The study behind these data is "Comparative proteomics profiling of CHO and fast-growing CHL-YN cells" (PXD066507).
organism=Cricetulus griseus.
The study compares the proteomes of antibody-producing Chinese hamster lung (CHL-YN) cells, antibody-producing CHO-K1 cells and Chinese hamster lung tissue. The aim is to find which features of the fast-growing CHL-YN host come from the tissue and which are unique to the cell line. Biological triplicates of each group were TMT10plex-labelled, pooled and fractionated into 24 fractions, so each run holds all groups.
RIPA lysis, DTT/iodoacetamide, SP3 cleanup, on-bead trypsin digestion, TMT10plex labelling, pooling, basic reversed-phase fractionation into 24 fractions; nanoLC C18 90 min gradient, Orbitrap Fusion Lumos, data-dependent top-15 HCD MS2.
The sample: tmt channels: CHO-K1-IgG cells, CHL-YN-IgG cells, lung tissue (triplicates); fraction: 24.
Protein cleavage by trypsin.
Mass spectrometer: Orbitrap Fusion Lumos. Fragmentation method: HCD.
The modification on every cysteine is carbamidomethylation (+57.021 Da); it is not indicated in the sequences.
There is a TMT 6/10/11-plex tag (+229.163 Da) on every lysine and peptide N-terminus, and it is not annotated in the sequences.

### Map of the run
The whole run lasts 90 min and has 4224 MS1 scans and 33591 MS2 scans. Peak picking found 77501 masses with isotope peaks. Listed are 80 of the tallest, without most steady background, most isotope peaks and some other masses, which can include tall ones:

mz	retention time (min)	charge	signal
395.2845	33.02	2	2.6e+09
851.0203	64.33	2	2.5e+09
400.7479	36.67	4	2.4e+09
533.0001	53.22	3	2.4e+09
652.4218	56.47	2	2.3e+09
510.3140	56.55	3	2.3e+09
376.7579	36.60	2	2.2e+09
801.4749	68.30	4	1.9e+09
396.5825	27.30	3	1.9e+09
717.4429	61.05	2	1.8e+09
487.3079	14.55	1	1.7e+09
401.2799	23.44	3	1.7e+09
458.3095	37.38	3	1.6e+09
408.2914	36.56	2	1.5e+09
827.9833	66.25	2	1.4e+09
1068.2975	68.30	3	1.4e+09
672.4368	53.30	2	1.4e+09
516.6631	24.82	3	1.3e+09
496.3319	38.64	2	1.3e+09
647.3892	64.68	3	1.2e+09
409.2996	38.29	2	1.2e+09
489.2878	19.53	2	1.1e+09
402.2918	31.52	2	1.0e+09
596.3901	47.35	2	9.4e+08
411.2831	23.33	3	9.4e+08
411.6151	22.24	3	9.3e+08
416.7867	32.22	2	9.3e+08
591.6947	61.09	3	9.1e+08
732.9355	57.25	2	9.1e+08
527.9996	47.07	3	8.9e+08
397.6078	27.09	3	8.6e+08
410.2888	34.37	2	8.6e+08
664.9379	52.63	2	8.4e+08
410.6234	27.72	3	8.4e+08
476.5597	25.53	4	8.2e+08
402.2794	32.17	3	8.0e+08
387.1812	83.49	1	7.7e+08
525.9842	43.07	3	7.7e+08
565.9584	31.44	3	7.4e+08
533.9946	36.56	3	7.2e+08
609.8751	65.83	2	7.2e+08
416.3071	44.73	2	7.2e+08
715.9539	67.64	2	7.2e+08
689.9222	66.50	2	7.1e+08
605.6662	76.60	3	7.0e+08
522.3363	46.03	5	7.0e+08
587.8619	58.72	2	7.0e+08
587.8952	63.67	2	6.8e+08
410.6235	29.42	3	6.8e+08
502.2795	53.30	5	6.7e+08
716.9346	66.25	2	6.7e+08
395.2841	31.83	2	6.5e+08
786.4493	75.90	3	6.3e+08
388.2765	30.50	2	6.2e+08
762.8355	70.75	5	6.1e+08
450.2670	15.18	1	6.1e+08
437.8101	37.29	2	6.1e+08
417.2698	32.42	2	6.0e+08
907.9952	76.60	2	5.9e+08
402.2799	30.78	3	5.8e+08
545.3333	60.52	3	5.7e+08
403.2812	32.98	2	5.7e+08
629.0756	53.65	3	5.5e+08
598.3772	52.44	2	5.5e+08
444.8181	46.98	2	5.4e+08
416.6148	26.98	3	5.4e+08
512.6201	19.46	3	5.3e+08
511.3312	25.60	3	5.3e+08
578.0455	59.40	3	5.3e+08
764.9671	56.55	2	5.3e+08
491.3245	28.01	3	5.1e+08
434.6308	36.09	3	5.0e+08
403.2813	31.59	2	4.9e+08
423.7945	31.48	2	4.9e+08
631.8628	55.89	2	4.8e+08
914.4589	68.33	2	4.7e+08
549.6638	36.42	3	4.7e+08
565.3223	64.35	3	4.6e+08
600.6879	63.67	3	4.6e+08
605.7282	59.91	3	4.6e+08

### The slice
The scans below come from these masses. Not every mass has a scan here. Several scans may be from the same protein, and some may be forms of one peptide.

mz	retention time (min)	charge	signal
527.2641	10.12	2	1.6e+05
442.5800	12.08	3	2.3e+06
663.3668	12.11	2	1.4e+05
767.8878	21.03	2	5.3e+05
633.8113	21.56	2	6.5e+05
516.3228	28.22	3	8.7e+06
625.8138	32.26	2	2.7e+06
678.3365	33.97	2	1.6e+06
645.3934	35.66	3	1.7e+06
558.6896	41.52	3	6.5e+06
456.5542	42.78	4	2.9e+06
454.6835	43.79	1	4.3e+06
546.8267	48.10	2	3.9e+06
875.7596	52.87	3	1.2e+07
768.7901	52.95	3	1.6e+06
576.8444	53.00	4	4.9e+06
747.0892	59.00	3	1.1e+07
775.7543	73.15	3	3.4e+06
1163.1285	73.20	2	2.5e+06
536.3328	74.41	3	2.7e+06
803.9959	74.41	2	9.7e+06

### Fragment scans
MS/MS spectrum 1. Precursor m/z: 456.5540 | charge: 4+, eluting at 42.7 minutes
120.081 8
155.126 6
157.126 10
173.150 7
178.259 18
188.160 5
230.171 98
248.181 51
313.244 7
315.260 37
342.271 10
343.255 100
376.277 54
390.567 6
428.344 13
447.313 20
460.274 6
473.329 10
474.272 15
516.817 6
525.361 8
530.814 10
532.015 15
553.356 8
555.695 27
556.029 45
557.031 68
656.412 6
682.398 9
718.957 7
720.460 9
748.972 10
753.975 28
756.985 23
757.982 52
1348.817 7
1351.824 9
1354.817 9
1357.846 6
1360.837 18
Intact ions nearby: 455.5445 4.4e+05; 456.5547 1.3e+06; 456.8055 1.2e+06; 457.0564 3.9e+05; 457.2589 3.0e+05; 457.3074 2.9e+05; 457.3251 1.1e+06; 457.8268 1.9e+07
Peptide matches:
* GGKEFLKK (confidence 60%)
Ion assignments:
120.081 8 imm(F)
155.126 6 ?
157.126 10 ?
173.150 7 ?
178.259 18 ?
188.160 5 ?
230.171 98 intact tag
248.181 51 ?
313.244 7 ?
315.260 37 ?
342.271 10 ?
343.255 100 ?
376.277 54 y1
390.567 6 ?
428.344 13 ?
447.313 20 ?
460.274 6 ?
473.329 10 ?
474.272 15 ?
516.817 6 ?
525.361 8 ?
530.814 10 ?
532.015 15 ?
553.356 8 y5-NH3 2+
555.695 27 ?
556.029 45 ?
557.031 68 ?
656.412 6 ?
682.398 9 ?
718.957 7 ?
720.460 9 ?
748.972 10 ?
753.975 28 ?
756.985 23 ?
757.982 52 ?
1348.817 7 ?
1351.824 9 ?
1354.817 9 ?
1357.846 6 ?
1360.837 18 ?

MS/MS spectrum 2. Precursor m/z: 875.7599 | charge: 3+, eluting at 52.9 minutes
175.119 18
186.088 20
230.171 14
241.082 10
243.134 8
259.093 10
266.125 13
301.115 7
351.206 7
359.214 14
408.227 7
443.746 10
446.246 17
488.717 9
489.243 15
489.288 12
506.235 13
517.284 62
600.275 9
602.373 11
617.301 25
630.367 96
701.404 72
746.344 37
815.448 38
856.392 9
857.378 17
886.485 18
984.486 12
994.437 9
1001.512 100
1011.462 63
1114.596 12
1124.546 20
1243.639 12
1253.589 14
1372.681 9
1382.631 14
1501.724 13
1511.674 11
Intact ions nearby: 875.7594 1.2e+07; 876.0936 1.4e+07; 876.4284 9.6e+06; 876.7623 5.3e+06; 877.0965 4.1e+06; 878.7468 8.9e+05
Peptide matches:
* ESALANADLEEEIHQEQGQER (confidence 99%)
Ion assignments:
175.119 18 y1
186.088 20 int(AN)
230.171 14 intact tag
241.082 10 int(EE-H2O)
243.134 8 int(LE)
259.093 10 int(EE)
266.125 13 int(HQ)
301.115 7 int(NAD)
351.206 7 ?
359.214 14 b1
408.227 7 ?
443.746 10 ?
446.246 17 b2
488.717 9 ?
489.243 15 y4
489.288 12 a3
506.235 13 y8 2+
517.284 62 b3
600.275 9 y5-NH3
602.373 11 a4
617.301 25 y5
630.367 96 b4
701.404 72 b5
746.344 37 y6
815.448 38 b6
856.392 9 y7-H2O
857.378 17 y7-NH3
886.485 18 b7
984.486 12 b8-NH3
994.437 9 y8-NH3
1001.512 100 b8
1011.462 63 y8
1114.596 12 b9
1124.546 20 y9
1243.639 12 b10
1253.589 14 y10
1372.681 9 b11
1382.631 14 y11
1501.724 13 b12
1511.674 11 y12

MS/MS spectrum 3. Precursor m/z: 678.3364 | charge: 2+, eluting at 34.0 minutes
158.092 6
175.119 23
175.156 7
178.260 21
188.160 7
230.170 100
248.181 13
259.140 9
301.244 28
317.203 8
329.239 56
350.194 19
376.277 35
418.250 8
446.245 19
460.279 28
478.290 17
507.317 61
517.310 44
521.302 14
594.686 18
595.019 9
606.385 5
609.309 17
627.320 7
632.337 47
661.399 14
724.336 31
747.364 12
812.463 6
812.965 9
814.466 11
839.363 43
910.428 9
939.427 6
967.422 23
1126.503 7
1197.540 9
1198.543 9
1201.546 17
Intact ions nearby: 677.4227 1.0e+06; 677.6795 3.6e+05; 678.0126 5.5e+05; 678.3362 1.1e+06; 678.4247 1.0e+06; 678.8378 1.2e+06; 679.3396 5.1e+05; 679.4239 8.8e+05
Peptide matches:
* SEYN[Deamidated]DQLTR (confidence 99%)
Ion assignments:
158.092 6 y1-NH3
175.119 23 y1
175.156 7 ?
178.260 21 ?
188.160 7 ?
230.170 100 intact tag
248.181 13 ?
259.140 9 y2-NH3
301.244 28 ?
317.203 8 b1
329.239 56 ?
350.194 19 ?
376.277 35 ?
418.250 8 a2
446.245 19 b2
460.279 28 ?
478.290 17 ?
507.317 61 ?
517.310 44 y4
521.302 14 ?
594.686 18 ?
595.019 9 ?
606.385 5 ?
609.309 17 b3
627.320 7 ?
632.337 47 y5
661.399 14 ?
724.336 31 b4
747.364 12 y6
812.463 6 ?
812.965 9 ?
814.466 11 ?
839.363 43 b5
910.428 9 y7
939.427 6 a6
967.422 23 b6
1126.503 7 ?
1197.540 9 ?
1198.543 9 ?
1201.546 17 ?

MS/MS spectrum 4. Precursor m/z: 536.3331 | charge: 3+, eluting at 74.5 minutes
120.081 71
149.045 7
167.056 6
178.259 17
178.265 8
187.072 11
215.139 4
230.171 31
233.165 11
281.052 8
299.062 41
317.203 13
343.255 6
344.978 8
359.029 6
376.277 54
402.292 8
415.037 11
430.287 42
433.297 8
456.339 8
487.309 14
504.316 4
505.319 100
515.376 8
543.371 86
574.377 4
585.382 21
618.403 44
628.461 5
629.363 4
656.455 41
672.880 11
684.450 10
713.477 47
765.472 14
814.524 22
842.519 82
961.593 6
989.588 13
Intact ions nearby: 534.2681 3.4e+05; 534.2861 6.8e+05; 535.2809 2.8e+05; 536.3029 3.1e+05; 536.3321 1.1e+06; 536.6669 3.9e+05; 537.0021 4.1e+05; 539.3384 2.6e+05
Peptide matches:
* SILIGEFLEK (confidence 99%)
Ion assignments:
120.081 71 imm(F)
149.045 7 ?
167.056 6 ?
178.259 17 ?
178.265 8 ?
187.072 11 int(GE)
215.139 4 ?
230.171 31 intact tag
233.165 11 ?
281.052 8 ?
299.062 41 ?
317.203 13 b1
343.255 6 ?
344.978 8 ?
359.029 6 ?
376.277 54 y1
402.292 8 a2
415.037 11 ?
430.287 42 b2
433.297 8 ?
456.339 8 ?
487.309 14 y2-H2O
504.316 4 ?
505.319 100 y2
515.376 8 a3
543.371 86 b3
574.377 4 ?
585.382 21 ?
618.403 44 y3
628.461 5 a4
629.363 4 ?
656.455 41 b4
672.880 11 ?
684.450 10 ?
713.477 47 b5
765.472 14 y4
814.524 22 a6
842.519 82 b6
961.593 6 a7
989.588 13 b7

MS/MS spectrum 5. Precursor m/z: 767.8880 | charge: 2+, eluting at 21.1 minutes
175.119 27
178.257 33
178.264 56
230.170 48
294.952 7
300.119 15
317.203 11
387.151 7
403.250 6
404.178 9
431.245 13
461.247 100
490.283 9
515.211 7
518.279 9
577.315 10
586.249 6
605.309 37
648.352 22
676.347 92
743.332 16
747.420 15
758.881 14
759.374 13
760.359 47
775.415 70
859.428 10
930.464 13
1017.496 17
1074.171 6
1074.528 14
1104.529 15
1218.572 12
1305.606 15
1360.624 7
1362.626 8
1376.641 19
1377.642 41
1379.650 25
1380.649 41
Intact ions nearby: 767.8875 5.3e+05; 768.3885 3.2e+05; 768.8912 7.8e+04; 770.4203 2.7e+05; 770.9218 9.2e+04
Peptide matches:
* SNSSAVPSDSQAR (confidence 99%)
Ion assignments:
175.119 27 y1
178.257 33 ?
178.264 56 ?
230.170 48 intact tag
294.952 7 ?
300.119 15 int(PSD)
317.203 11 b1
387.151 7 int(PSDS)
403.250 6 a2
404.178 9 ?
431.245 13 b2
461.247 100 y4
490.283 9 a3
515.211 7 int(PSDSQ)
518.279 9 b3
577.315 10 a4
586.249 6 int(PSDSQA)
605.309 37 b4
648.352 22 a5
676.347 92 b5
743.332 16 y7-NH3
747.420 15 a6
758.881 14 p-H2O 2+
759.374 13 p-NH3 2+
760.359 47 y7
775.415 70 b6
859.428 10 y8
930.464 13 y9
1017.496 17 y10
1074.171 6 ?
1074.528 14 b9
1104.529 15 y11
1218.572 12 y12
1305.606 15 ?
1360.624 7 ?
1362.626 8 ?
1376.641 19 ?
1377.642 41 ?
1379.650 25 ?
1380.649 41 ?

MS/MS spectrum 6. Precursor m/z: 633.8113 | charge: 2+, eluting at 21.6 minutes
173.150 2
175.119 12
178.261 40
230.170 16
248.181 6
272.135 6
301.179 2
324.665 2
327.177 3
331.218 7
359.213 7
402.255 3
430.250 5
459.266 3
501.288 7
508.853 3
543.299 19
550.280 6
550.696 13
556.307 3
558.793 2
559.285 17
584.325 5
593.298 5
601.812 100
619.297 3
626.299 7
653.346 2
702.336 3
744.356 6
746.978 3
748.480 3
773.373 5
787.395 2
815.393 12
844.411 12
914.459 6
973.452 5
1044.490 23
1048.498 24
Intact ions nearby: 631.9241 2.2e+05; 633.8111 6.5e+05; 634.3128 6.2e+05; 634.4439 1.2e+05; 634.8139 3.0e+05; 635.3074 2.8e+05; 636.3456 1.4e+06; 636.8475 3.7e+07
Peptide matches:
* EAAM[Oxidation]CAVNR (confidence 90%)
Ion assignments:
173.150 2 ?
175.119 12 y1
178.261 40 ?
230.170 16 intact tag
248.181 6 ?
272.135 6 y2-NH3
301.179 2 ?
324.665 2 ?
327.177 3 ?
331.218 7 a1
359.213 7 b1
402.255 3 a2
430.250 5 b2
459.266 3 y4
501.288 7 b3
508.853 3 ?
543.299 19 ?
550.280 6 ?
550.696 13 ?
556.307 3 ?
558.793 2 ?
559.285 17 ?
584.325 5 b4-CH4SO
593.298 5 ?
601.812 100 p-CH4SO 2+
619.297 3 y5
626.299 7 ?
653.346 2 ?
702.336 3 y6-CH4SO
744.356 6 b5-CH4SO
746.978 3 ?
748.480 3 ?
773.373 5 y7-CH4SO
787.395 2 ?
815.393 12 b6-CH4SO
844.411 12 y8-CH4SO
914.459 6 b7-CH4SO
973.452 5 ?
1044.490 23 ?
1048.498 24 ?

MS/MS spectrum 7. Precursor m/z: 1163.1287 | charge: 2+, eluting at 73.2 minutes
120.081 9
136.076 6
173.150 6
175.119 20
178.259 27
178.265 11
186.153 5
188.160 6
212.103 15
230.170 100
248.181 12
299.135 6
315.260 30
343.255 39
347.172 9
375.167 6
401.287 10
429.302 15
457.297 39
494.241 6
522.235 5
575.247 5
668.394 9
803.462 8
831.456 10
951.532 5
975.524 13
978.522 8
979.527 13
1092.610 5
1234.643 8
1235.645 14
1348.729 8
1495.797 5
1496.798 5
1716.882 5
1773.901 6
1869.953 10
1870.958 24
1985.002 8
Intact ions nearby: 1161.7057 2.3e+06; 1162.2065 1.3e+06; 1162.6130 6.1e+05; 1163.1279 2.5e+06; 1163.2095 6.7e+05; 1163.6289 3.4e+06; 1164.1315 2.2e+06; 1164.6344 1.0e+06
Peptide matches:
* LNPGGYFIGTTPNSFELIR (confidence 99%)
Ion assignments:
120.081 9 imm(F)
136.076 6 imm(Y)
173.150 6 ?
175.119 20 y1
178.259 27 ?
178.265 11 ?
186.153 5 ?
188.160 6 ?
212.103 15 int(PGG)
230.170 100 intact tag
248.181 12 ?
299.135 6 int(PNS)
315.260 30 a1
343.255 39 b1
347.172 9 ?
375.167 6 int(PGGY)
401.287 10 y3
429.302 15 a2
457.297 39 b2
494.241 6 ?
522.235 5 int(PGGYF)
575.247 5 int(PNSFE)
668.394 9 b5
803.462 8 a6
831.456 10 b6
951.532 5 ?
975.524 13 y8
978.522 8 b7
979.527 13 ?
1092.610 5 ?
1234.643 8 y11
1235.645 14 ?
1348.729 8 ?
1495.797 5 ?
1496.798 5 ?
1716.882 5 ?
1773.901 6 ?
1869.953 10 ?
1870.958 24 ?
1985.002 8 ?

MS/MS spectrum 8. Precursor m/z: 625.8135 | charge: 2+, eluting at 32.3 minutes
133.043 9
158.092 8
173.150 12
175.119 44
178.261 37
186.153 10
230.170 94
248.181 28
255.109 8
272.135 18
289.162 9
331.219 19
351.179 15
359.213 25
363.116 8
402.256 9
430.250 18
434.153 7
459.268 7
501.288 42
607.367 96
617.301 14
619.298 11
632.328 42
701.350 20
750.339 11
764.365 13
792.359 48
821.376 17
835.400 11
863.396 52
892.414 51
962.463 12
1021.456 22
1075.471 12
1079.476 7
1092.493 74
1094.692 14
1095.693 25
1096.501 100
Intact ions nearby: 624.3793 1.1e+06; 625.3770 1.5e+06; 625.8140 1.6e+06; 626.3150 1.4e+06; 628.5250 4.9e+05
Compared with scan 6, the neutral mass is about 16.00 Da lighter. Shared peaks include scan 6's b1, b2, b3, y1, y4 and y5.
Peptide matches:
* EAAMCAVNR (confidence 99%)
Ion assignments:
133.043 9 imm(C(cam))
158.092 8 y1-NH3
173.150 12 ?
175.119 44 y1
178.261 37 ?
186.153 10 ?
230.170 94 intact tag
248.181 28 ?
255.109 8 ?
272.135 18 y2-NH3
289.162 9 y2
331.219 19 a1
351.179 15 ?
359.213 25 b1
363.116 8 int(AMC)
402.256 9 a2
430.250 18 b2
434.153 7 int(AAMC)
459.268 7 y4
501.288 42 b3
607.367 96 ?
617.301 14 p-NH3 2+
619.298 11 y5
632.328 42 b4
701.350 20 ?
750.339 11 y6
764.365 13 a5
792.359 48 b5
821.376 17 y7
835.400 11 a6
863.396 52 b6
892.414 51 y8
962.463 12 b7
1021.456 22 ?
1075.471 12 ?
1079.476 7 ?
1092.493 74 ?
1094.692 14 ?
1095.693 25 ?
1096.501 100 ?

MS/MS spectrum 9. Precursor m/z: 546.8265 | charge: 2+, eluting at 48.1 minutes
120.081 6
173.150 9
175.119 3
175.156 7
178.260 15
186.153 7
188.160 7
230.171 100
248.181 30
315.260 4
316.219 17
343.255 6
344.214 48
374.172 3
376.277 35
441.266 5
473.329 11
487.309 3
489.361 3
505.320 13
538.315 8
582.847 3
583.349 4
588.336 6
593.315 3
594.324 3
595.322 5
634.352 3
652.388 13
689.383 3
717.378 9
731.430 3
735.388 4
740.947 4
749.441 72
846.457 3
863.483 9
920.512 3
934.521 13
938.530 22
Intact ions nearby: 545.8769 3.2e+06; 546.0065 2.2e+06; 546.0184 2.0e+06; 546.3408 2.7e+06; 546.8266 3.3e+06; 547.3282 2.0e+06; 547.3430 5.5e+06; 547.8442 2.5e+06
Peptide matches: none found

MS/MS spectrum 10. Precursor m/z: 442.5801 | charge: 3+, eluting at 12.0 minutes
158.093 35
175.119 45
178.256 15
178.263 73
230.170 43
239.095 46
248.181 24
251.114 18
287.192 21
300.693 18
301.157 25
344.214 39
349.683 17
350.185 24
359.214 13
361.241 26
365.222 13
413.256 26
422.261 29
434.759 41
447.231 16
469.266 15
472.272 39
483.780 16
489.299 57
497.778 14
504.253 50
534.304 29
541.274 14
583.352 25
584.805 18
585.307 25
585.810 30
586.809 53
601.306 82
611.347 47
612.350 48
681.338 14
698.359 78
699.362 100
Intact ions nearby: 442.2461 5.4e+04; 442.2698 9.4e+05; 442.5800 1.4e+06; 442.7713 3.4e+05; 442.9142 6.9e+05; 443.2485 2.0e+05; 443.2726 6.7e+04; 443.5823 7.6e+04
Peptide matches:
* GGQRPPGGGTGR (confidence 99%)
Ion assignments:
158.093 35 y1-NH3
175.119 45 y1
178.256 15 ?
178.263 73 ?
230.170 43 intact tag
239.095 46 ?
248.181 24 ?
251.114 18 ?
287.192 21 b1
300.693 18 ?
301.157 25 y7 2+
344.214 39 b2
349.683 17 y8 2+
350.185 24 ?
359.214 13 ?
361.241 26 ?
365.222 13 ?
413.256 26 ?
422.261 29 ?
434.759 41 ?
447.231 16 y5
469.266 15 ?
472.272 39 b3
483.780 16 ?
489.299 57 ?
497.778 14 ?
504.253 50 y6
534.304 29 ?
541.274 14 ?
583.352 25 ?
584.805 18 ?
585.307 25 ?
585.810 30 ?
586.809 53 ?
601.306 82 y7
611.347 47 b4-NH3
612.350 48 ?
681.338 14 y8-NH3
698.359 78 y8
699.362 100 ?

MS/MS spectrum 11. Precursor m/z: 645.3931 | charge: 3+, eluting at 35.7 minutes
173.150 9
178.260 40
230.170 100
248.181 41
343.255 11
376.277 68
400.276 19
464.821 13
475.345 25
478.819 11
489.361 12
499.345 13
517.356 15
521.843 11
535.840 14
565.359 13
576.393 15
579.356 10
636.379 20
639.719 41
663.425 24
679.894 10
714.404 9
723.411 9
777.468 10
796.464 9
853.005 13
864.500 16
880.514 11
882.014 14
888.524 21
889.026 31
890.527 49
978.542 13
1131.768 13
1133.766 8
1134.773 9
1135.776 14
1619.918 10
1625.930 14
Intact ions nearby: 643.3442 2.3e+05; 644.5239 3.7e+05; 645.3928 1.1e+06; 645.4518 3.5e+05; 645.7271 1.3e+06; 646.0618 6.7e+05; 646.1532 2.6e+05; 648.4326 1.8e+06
Peptide matches:
* LKQQNSNSSLK (confidence 99%)
Ion assignments:
173.150 9 ?
178.260 40 ?
230.170 100 intact tag
248.181 41 ?
343.255 11 b1
376.277 68 y1
400.276 19 ?
464.821 13 ?
475.345 25 ?
478.819 11 b4 2+
489.361 12 y2
499.345 13 ?
517.356 15 ?
521.843 11 ?
535.840 14 b5 2+
565.359 13 ?
576.393 15 y3
579.356 10 b6 2+
636.379 20 b7 2+
639.719 41 p-NH3 3+
663.425 24 y4
679.894 10 b8 2+
714.404 9 b9-H2O 2+
723.411 9 b9 2+
777.468 10 y5
796.464 9 y10 2+
853.005 13 ?
864.500 16 y6
880.514 11 ?
882.014 14 ?
888.524 21 ?
889.026 31 ?
890.527 49 ?
978.542 13 y7
1131.768 13 ?
1133.766 8 ?
1134.773 9 ?
1135.776 14 ?
1619.918 10 ?
1625.930 14 ?

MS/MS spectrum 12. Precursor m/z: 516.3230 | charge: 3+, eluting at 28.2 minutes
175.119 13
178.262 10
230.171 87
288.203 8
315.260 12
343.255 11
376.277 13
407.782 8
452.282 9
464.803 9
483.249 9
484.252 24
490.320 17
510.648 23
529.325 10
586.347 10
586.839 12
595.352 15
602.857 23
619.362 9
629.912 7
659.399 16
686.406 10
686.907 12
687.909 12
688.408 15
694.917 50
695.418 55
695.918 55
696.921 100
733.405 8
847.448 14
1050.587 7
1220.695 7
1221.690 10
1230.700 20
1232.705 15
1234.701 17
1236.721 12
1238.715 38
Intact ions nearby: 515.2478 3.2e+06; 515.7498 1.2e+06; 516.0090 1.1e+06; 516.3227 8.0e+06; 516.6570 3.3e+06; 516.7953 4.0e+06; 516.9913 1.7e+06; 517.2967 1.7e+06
Peptide matches:
* IKNNENK (confidence 99%)
Ion assignments:
175.119 13 ?
178.262 10 ?
230.171 87 intact tag
288.203 8 ?
315.260 12 a1
343.255 11 b1
376.277 13 y1
407.782 8 b3 2+
452.282 9 ?
464.803 9 b4 2+
483.249 9 ?
484.252 24 ?
490.320 17 y2
510.648 23 p-NH3 3+
529.325 10 b5 2+
586.347 10 b6 2+
586.839 12 ?
595.352 15 ?
602.857 23 y6 2+
619.362 9 y3
629.912 7 ?
659.399 16 ?
686.406 10 ?
686.907 12 ?
687.909 12 ?
688.408 15 ?
694.917 50 ?
695.418 55 ?
695.918 55 ?
696.921 100 ?
733.405 8 y4
847.448 14 y5
1050.587 7 ?
1220.695 7 ?
1221.690 10 ?
1230.700 20 ?
1232.705 15 ?
1234.701 17 ?
1236.721 12 ?
1238.715 38 ?

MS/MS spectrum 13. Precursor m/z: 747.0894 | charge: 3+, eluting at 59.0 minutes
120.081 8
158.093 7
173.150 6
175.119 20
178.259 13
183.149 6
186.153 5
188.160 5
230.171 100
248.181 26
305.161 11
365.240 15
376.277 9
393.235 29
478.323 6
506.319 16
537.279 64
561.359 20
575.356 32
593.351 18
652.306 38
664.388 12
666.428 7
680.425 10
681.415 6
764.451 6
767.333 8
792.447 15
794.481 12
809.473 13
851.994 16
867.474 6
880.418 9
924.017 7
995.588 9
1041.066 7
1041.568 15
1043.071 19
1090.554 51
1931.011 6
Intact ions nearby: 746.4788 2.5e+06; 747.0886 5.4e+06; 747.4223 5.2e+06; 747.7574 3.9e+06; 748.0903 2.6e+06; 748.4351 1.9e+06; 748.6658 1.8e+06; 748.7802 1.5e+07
Peptide matches:
* YLSAQKPLLDDSQFR (confidence 99%)
Ion assignments:
120.081 8 imm(F)
158.093 7 y1-NH3
173.150 6 ?
175.119 20 y1
178.259 13 ?
183.149 6 ?
186.153 5 ?
188.160 5 ?
230.171 100 intact tag
248.181 26 ?
305.161 11 y2-NH3
365.240 15 a1
376.277 9 ?
393.235 29 b1
478.323 6 a2
506.319 16 b2
537.279 64 y4
561.359 20 ?
575.356 32 b6 2+
593.351 18 b3
652.306 38 y5
664.388 12 b4
666.428 7 ?
680.425 10 b8 2+
681.415 6 ?
764.451 6 a5
767.333 8 y6
792.447 15 b5
794.481 12 b10 2+
809.473 13 ?
851.994 16 b11 2+
867.474 6 y13 2+
880.418 9 y7
924.017 7 y14 2+
995.588 9 ?
1041.066 7 ?
1041.568 15 ?
1043.071 19 ?
1090.554 51 y9
1931.011 6 ?

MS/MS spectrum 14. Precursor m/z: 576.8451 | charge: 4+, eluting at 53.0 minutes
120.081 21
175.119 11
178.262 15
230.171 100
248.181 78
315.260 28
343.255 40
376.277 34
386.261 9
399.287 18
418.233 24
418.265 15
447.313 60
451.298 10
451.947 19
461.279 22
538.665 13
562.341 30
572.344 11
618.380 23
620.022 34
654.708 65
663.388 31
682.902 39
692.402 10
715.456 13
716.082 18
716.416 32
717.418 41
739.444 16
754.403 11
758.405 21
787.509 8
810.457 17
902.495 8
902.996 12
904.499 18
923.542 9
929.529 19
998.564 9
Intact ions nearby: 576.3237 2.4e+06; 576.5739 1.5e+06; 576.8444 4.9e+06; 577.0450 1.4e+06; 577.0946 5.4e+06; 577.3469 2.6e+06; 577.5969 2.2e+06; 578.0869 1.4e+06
Peptide matches:
* IPKPSRDELFTDAK (confidence 99%)
Ion assignments:
120.081 21 imm(F)
175.119 11 ?
178.262 15 ?
230.171 100 intact tag
248.181 78 ?
315.260 28 a1
343.255 40 b1
376.277 34 y1
386.261 9 ?
399.287 18 b3 2+
418.233 24 ?
418.265 15 b7 3+
447.313 60 y2
451.298 10 ?
451.947 19 ?
461.279 22 b8 3+
538.665 13 ?
562.341 30 y3
572.344 11 p-H2O 4+
618.380 23 b7-NH3 2+
620.022 34 b12 3+
654.708 65 y13 3+
663.388 31 y4
682.902 39 b8-NH3 2+
692.402 10 ?
715.456 13 ?
716.082 18 ?
716.416 32 ?
717.418 41 ?
739.444 16 b9-NH3 2+
754.403 11 y11 2+
758.405 21 ?
787.509 8 ?
810.457 17 y5
902.495 8 ?
902.996 12 ?
904.499 18 ?
923.542 9 y6
929.529 19 b12 2+
998.564 9 ?

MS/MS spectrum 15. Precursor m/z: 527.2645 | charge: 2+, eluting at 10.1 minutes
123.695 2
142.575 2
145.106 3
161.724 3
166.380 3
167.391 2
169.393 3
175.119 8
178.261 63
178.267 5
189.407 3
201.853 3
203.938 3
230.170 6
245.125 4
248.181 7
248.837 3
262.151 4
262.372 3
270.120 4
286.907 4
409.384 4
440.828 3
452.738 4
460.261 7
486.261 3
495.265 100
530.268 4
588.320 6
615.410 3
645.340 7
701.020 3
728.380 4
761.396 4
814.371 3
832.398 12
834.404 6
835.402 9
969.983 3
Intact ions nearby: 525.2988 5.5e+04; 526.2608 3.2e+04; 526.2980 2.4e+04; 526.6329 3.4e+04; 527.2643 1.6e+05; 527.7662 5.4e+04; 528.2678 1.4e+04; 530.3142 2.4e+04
Peptide matches:
* TEQGM[Oxidation]SR (confidence 90%)
Ion assignments:
123.695 2 ?
142.575 2 ?
145.106 3 ?
161.724 3 ?
166.380 3 ?
167.391 2 ?
169.393 3 ?
175.119 8 y1
178.261 63 ?
178.267 5 ?
189.407 3 ?
201.853 3 ?
203.938 3 ?
230.170 6 intact tag
245.125 4 y2-NH3
248.181 7 ?
248.837 3 ?
262.151 4 y2
262.372 3 ?
270.120 4 ?
286.907 4 ?
409.384 4 ?
440.828 3 ?
452.738 4 ?
460.261 7 b2
486.261 3 ?
495.265 100 p-CH4SO 2+
530.268 4 y5-CH4SO
588.320 6 b3
615.410 3 ?
645.340 7 b4
701.020 3 ?
728.380 4 b5-CH4SO
761.396 4 ?
814.371 3 ?
832.398 12 ?
834.404 6 ?
835.402 9 ?
969.983 3 ?

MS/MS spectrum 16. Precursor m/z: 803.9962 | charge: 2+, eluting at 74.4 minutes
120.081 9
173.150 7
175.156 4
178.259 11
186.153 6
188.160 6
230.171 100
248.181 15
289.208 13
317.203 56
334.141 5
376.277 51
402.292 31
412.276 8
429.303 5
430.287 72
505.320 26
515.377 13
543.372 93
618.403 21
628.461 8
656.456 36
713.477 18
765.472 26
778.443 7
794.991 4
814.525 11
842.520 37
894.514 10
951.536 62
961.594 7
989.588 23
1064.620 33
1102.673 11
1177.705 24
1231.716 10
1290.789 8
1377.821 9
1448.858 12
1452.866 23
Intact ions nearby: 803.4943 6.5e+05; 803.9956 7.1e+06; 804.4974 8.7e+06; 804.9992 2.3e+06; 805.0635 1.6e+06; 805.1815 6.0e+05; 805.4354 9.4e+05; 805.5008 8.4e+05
Same neutral mass as scan 4, at another charge and at about the same time. The peaks in common include that scan's b4, b5, b6, b7, y1, y2, y3 and y4.
Peptide matches:
* SILIGEFLEK (confidence 99%)
Ion assignments:
120.081 9 imm(F)
173.150 7 ?
175.156 4 ?
178.259 11 ?
186.153 6 ?
188.160 6 ?
230.171 100 intact tag
248.181 15 ?
289.208 13 a1
317.203 56 b1
334.141 5 int(GEF)
376.277 51 y1
402.292 31 a2
412.276 8 b2-H2O
429.303 5 ?
430.287 72 b2
505.320 26 y2
515.377 13 a3
543.372 93 b3
618.403 21 y3
628.461 8 a4
656.456 36 b4
713.477 18 b5
765.472 26 y4
778.443 7 ?
794.991 4 p-H2O 2+
814.525 11 a6
842.520 37 b6
894.514 10 y5
951.536 62 y6
961.594 7 a7
989.588 23 b7
1064.620 33 y7
1102.673 11 b8
1177.705 24 y8
1231.716 10 b9
1290.789 8 y9
1377.821 9 ?
1448.858 12 ?
1452.866 23 ?

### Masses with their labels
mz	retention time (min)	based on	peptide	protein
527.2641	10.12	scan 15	TEQGM[Oxidation]SR	Taok1
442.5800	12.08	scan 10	GGQRPPGGGTGR	Rbm34
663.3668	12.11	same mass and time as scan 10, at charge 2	GGQRPPGGGTGR	Rbm34
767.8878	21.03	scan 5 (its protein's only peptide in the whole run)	SNSSAVPSDSQAR	Ssbp2 (rests on one peptide)
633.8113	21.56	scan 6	EAAM[Oxidation]CAVNR	Nvl
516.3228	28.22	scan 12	IKNNENK	Rnmt
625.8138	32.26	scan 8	EAAMCAVNR	Nvl
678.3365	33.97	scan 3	SEYN[Deamidated]DQLTR	Cpt2
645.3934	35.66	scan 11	LKQQNSNSSLK	Rbm34
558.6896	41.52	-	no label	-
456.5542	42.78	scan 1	GGKEFLKK (uncertain)	Cpt2, if the peptide is right
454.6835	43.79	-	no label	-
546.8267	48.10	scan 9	no label	-
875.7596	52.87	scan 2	ESALANADLEEEIHQEQGQER	Rbm34
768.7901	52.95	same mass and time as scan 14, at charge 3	IPKPSRDELFTDAK	Cpt2
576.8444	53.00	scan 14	IPKPSRDELFTDAK	Cpt2
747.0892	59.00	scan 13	YLSAQKPLLDDSQFR	Cpt2
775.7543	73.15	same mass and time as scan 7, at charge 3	LNPGGYFIGTTPNSFELIR	Rnmt
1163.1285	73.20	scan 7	LNPGGYFIGTTPNSFELIR	Rnmt
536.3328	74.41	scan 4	SILIGEFLEK	Rnmt
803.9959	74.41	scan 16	SILIGEFLEK	Rnmt

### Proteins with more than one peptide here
- Scans 2, 10 and 11: 3 peptides of RNA-binding protein 34 (Rbm34, A0A9J7GYA2). These scans cover residues 42-53, 121-141 and 366-376 of its 425 residues.
- Scans 3, 13 and 14: 3 peptides of Carnitine O-palmitoyltransferase 2, mitochondrial (Cpt2, G3GTN3). These scans cover residues 65-79, 144-152 and 227-240 of its 659 residues. Scan 1 may belong here too.
- Scans 4, 7, 12 and 16: 3 peptides of mRNA cap guanine-N(7) methyltransferase (Rnmt, A0A8C2QPL7). These scans cover residues 163-172, 290-308 and 385-391 of its 458 residues.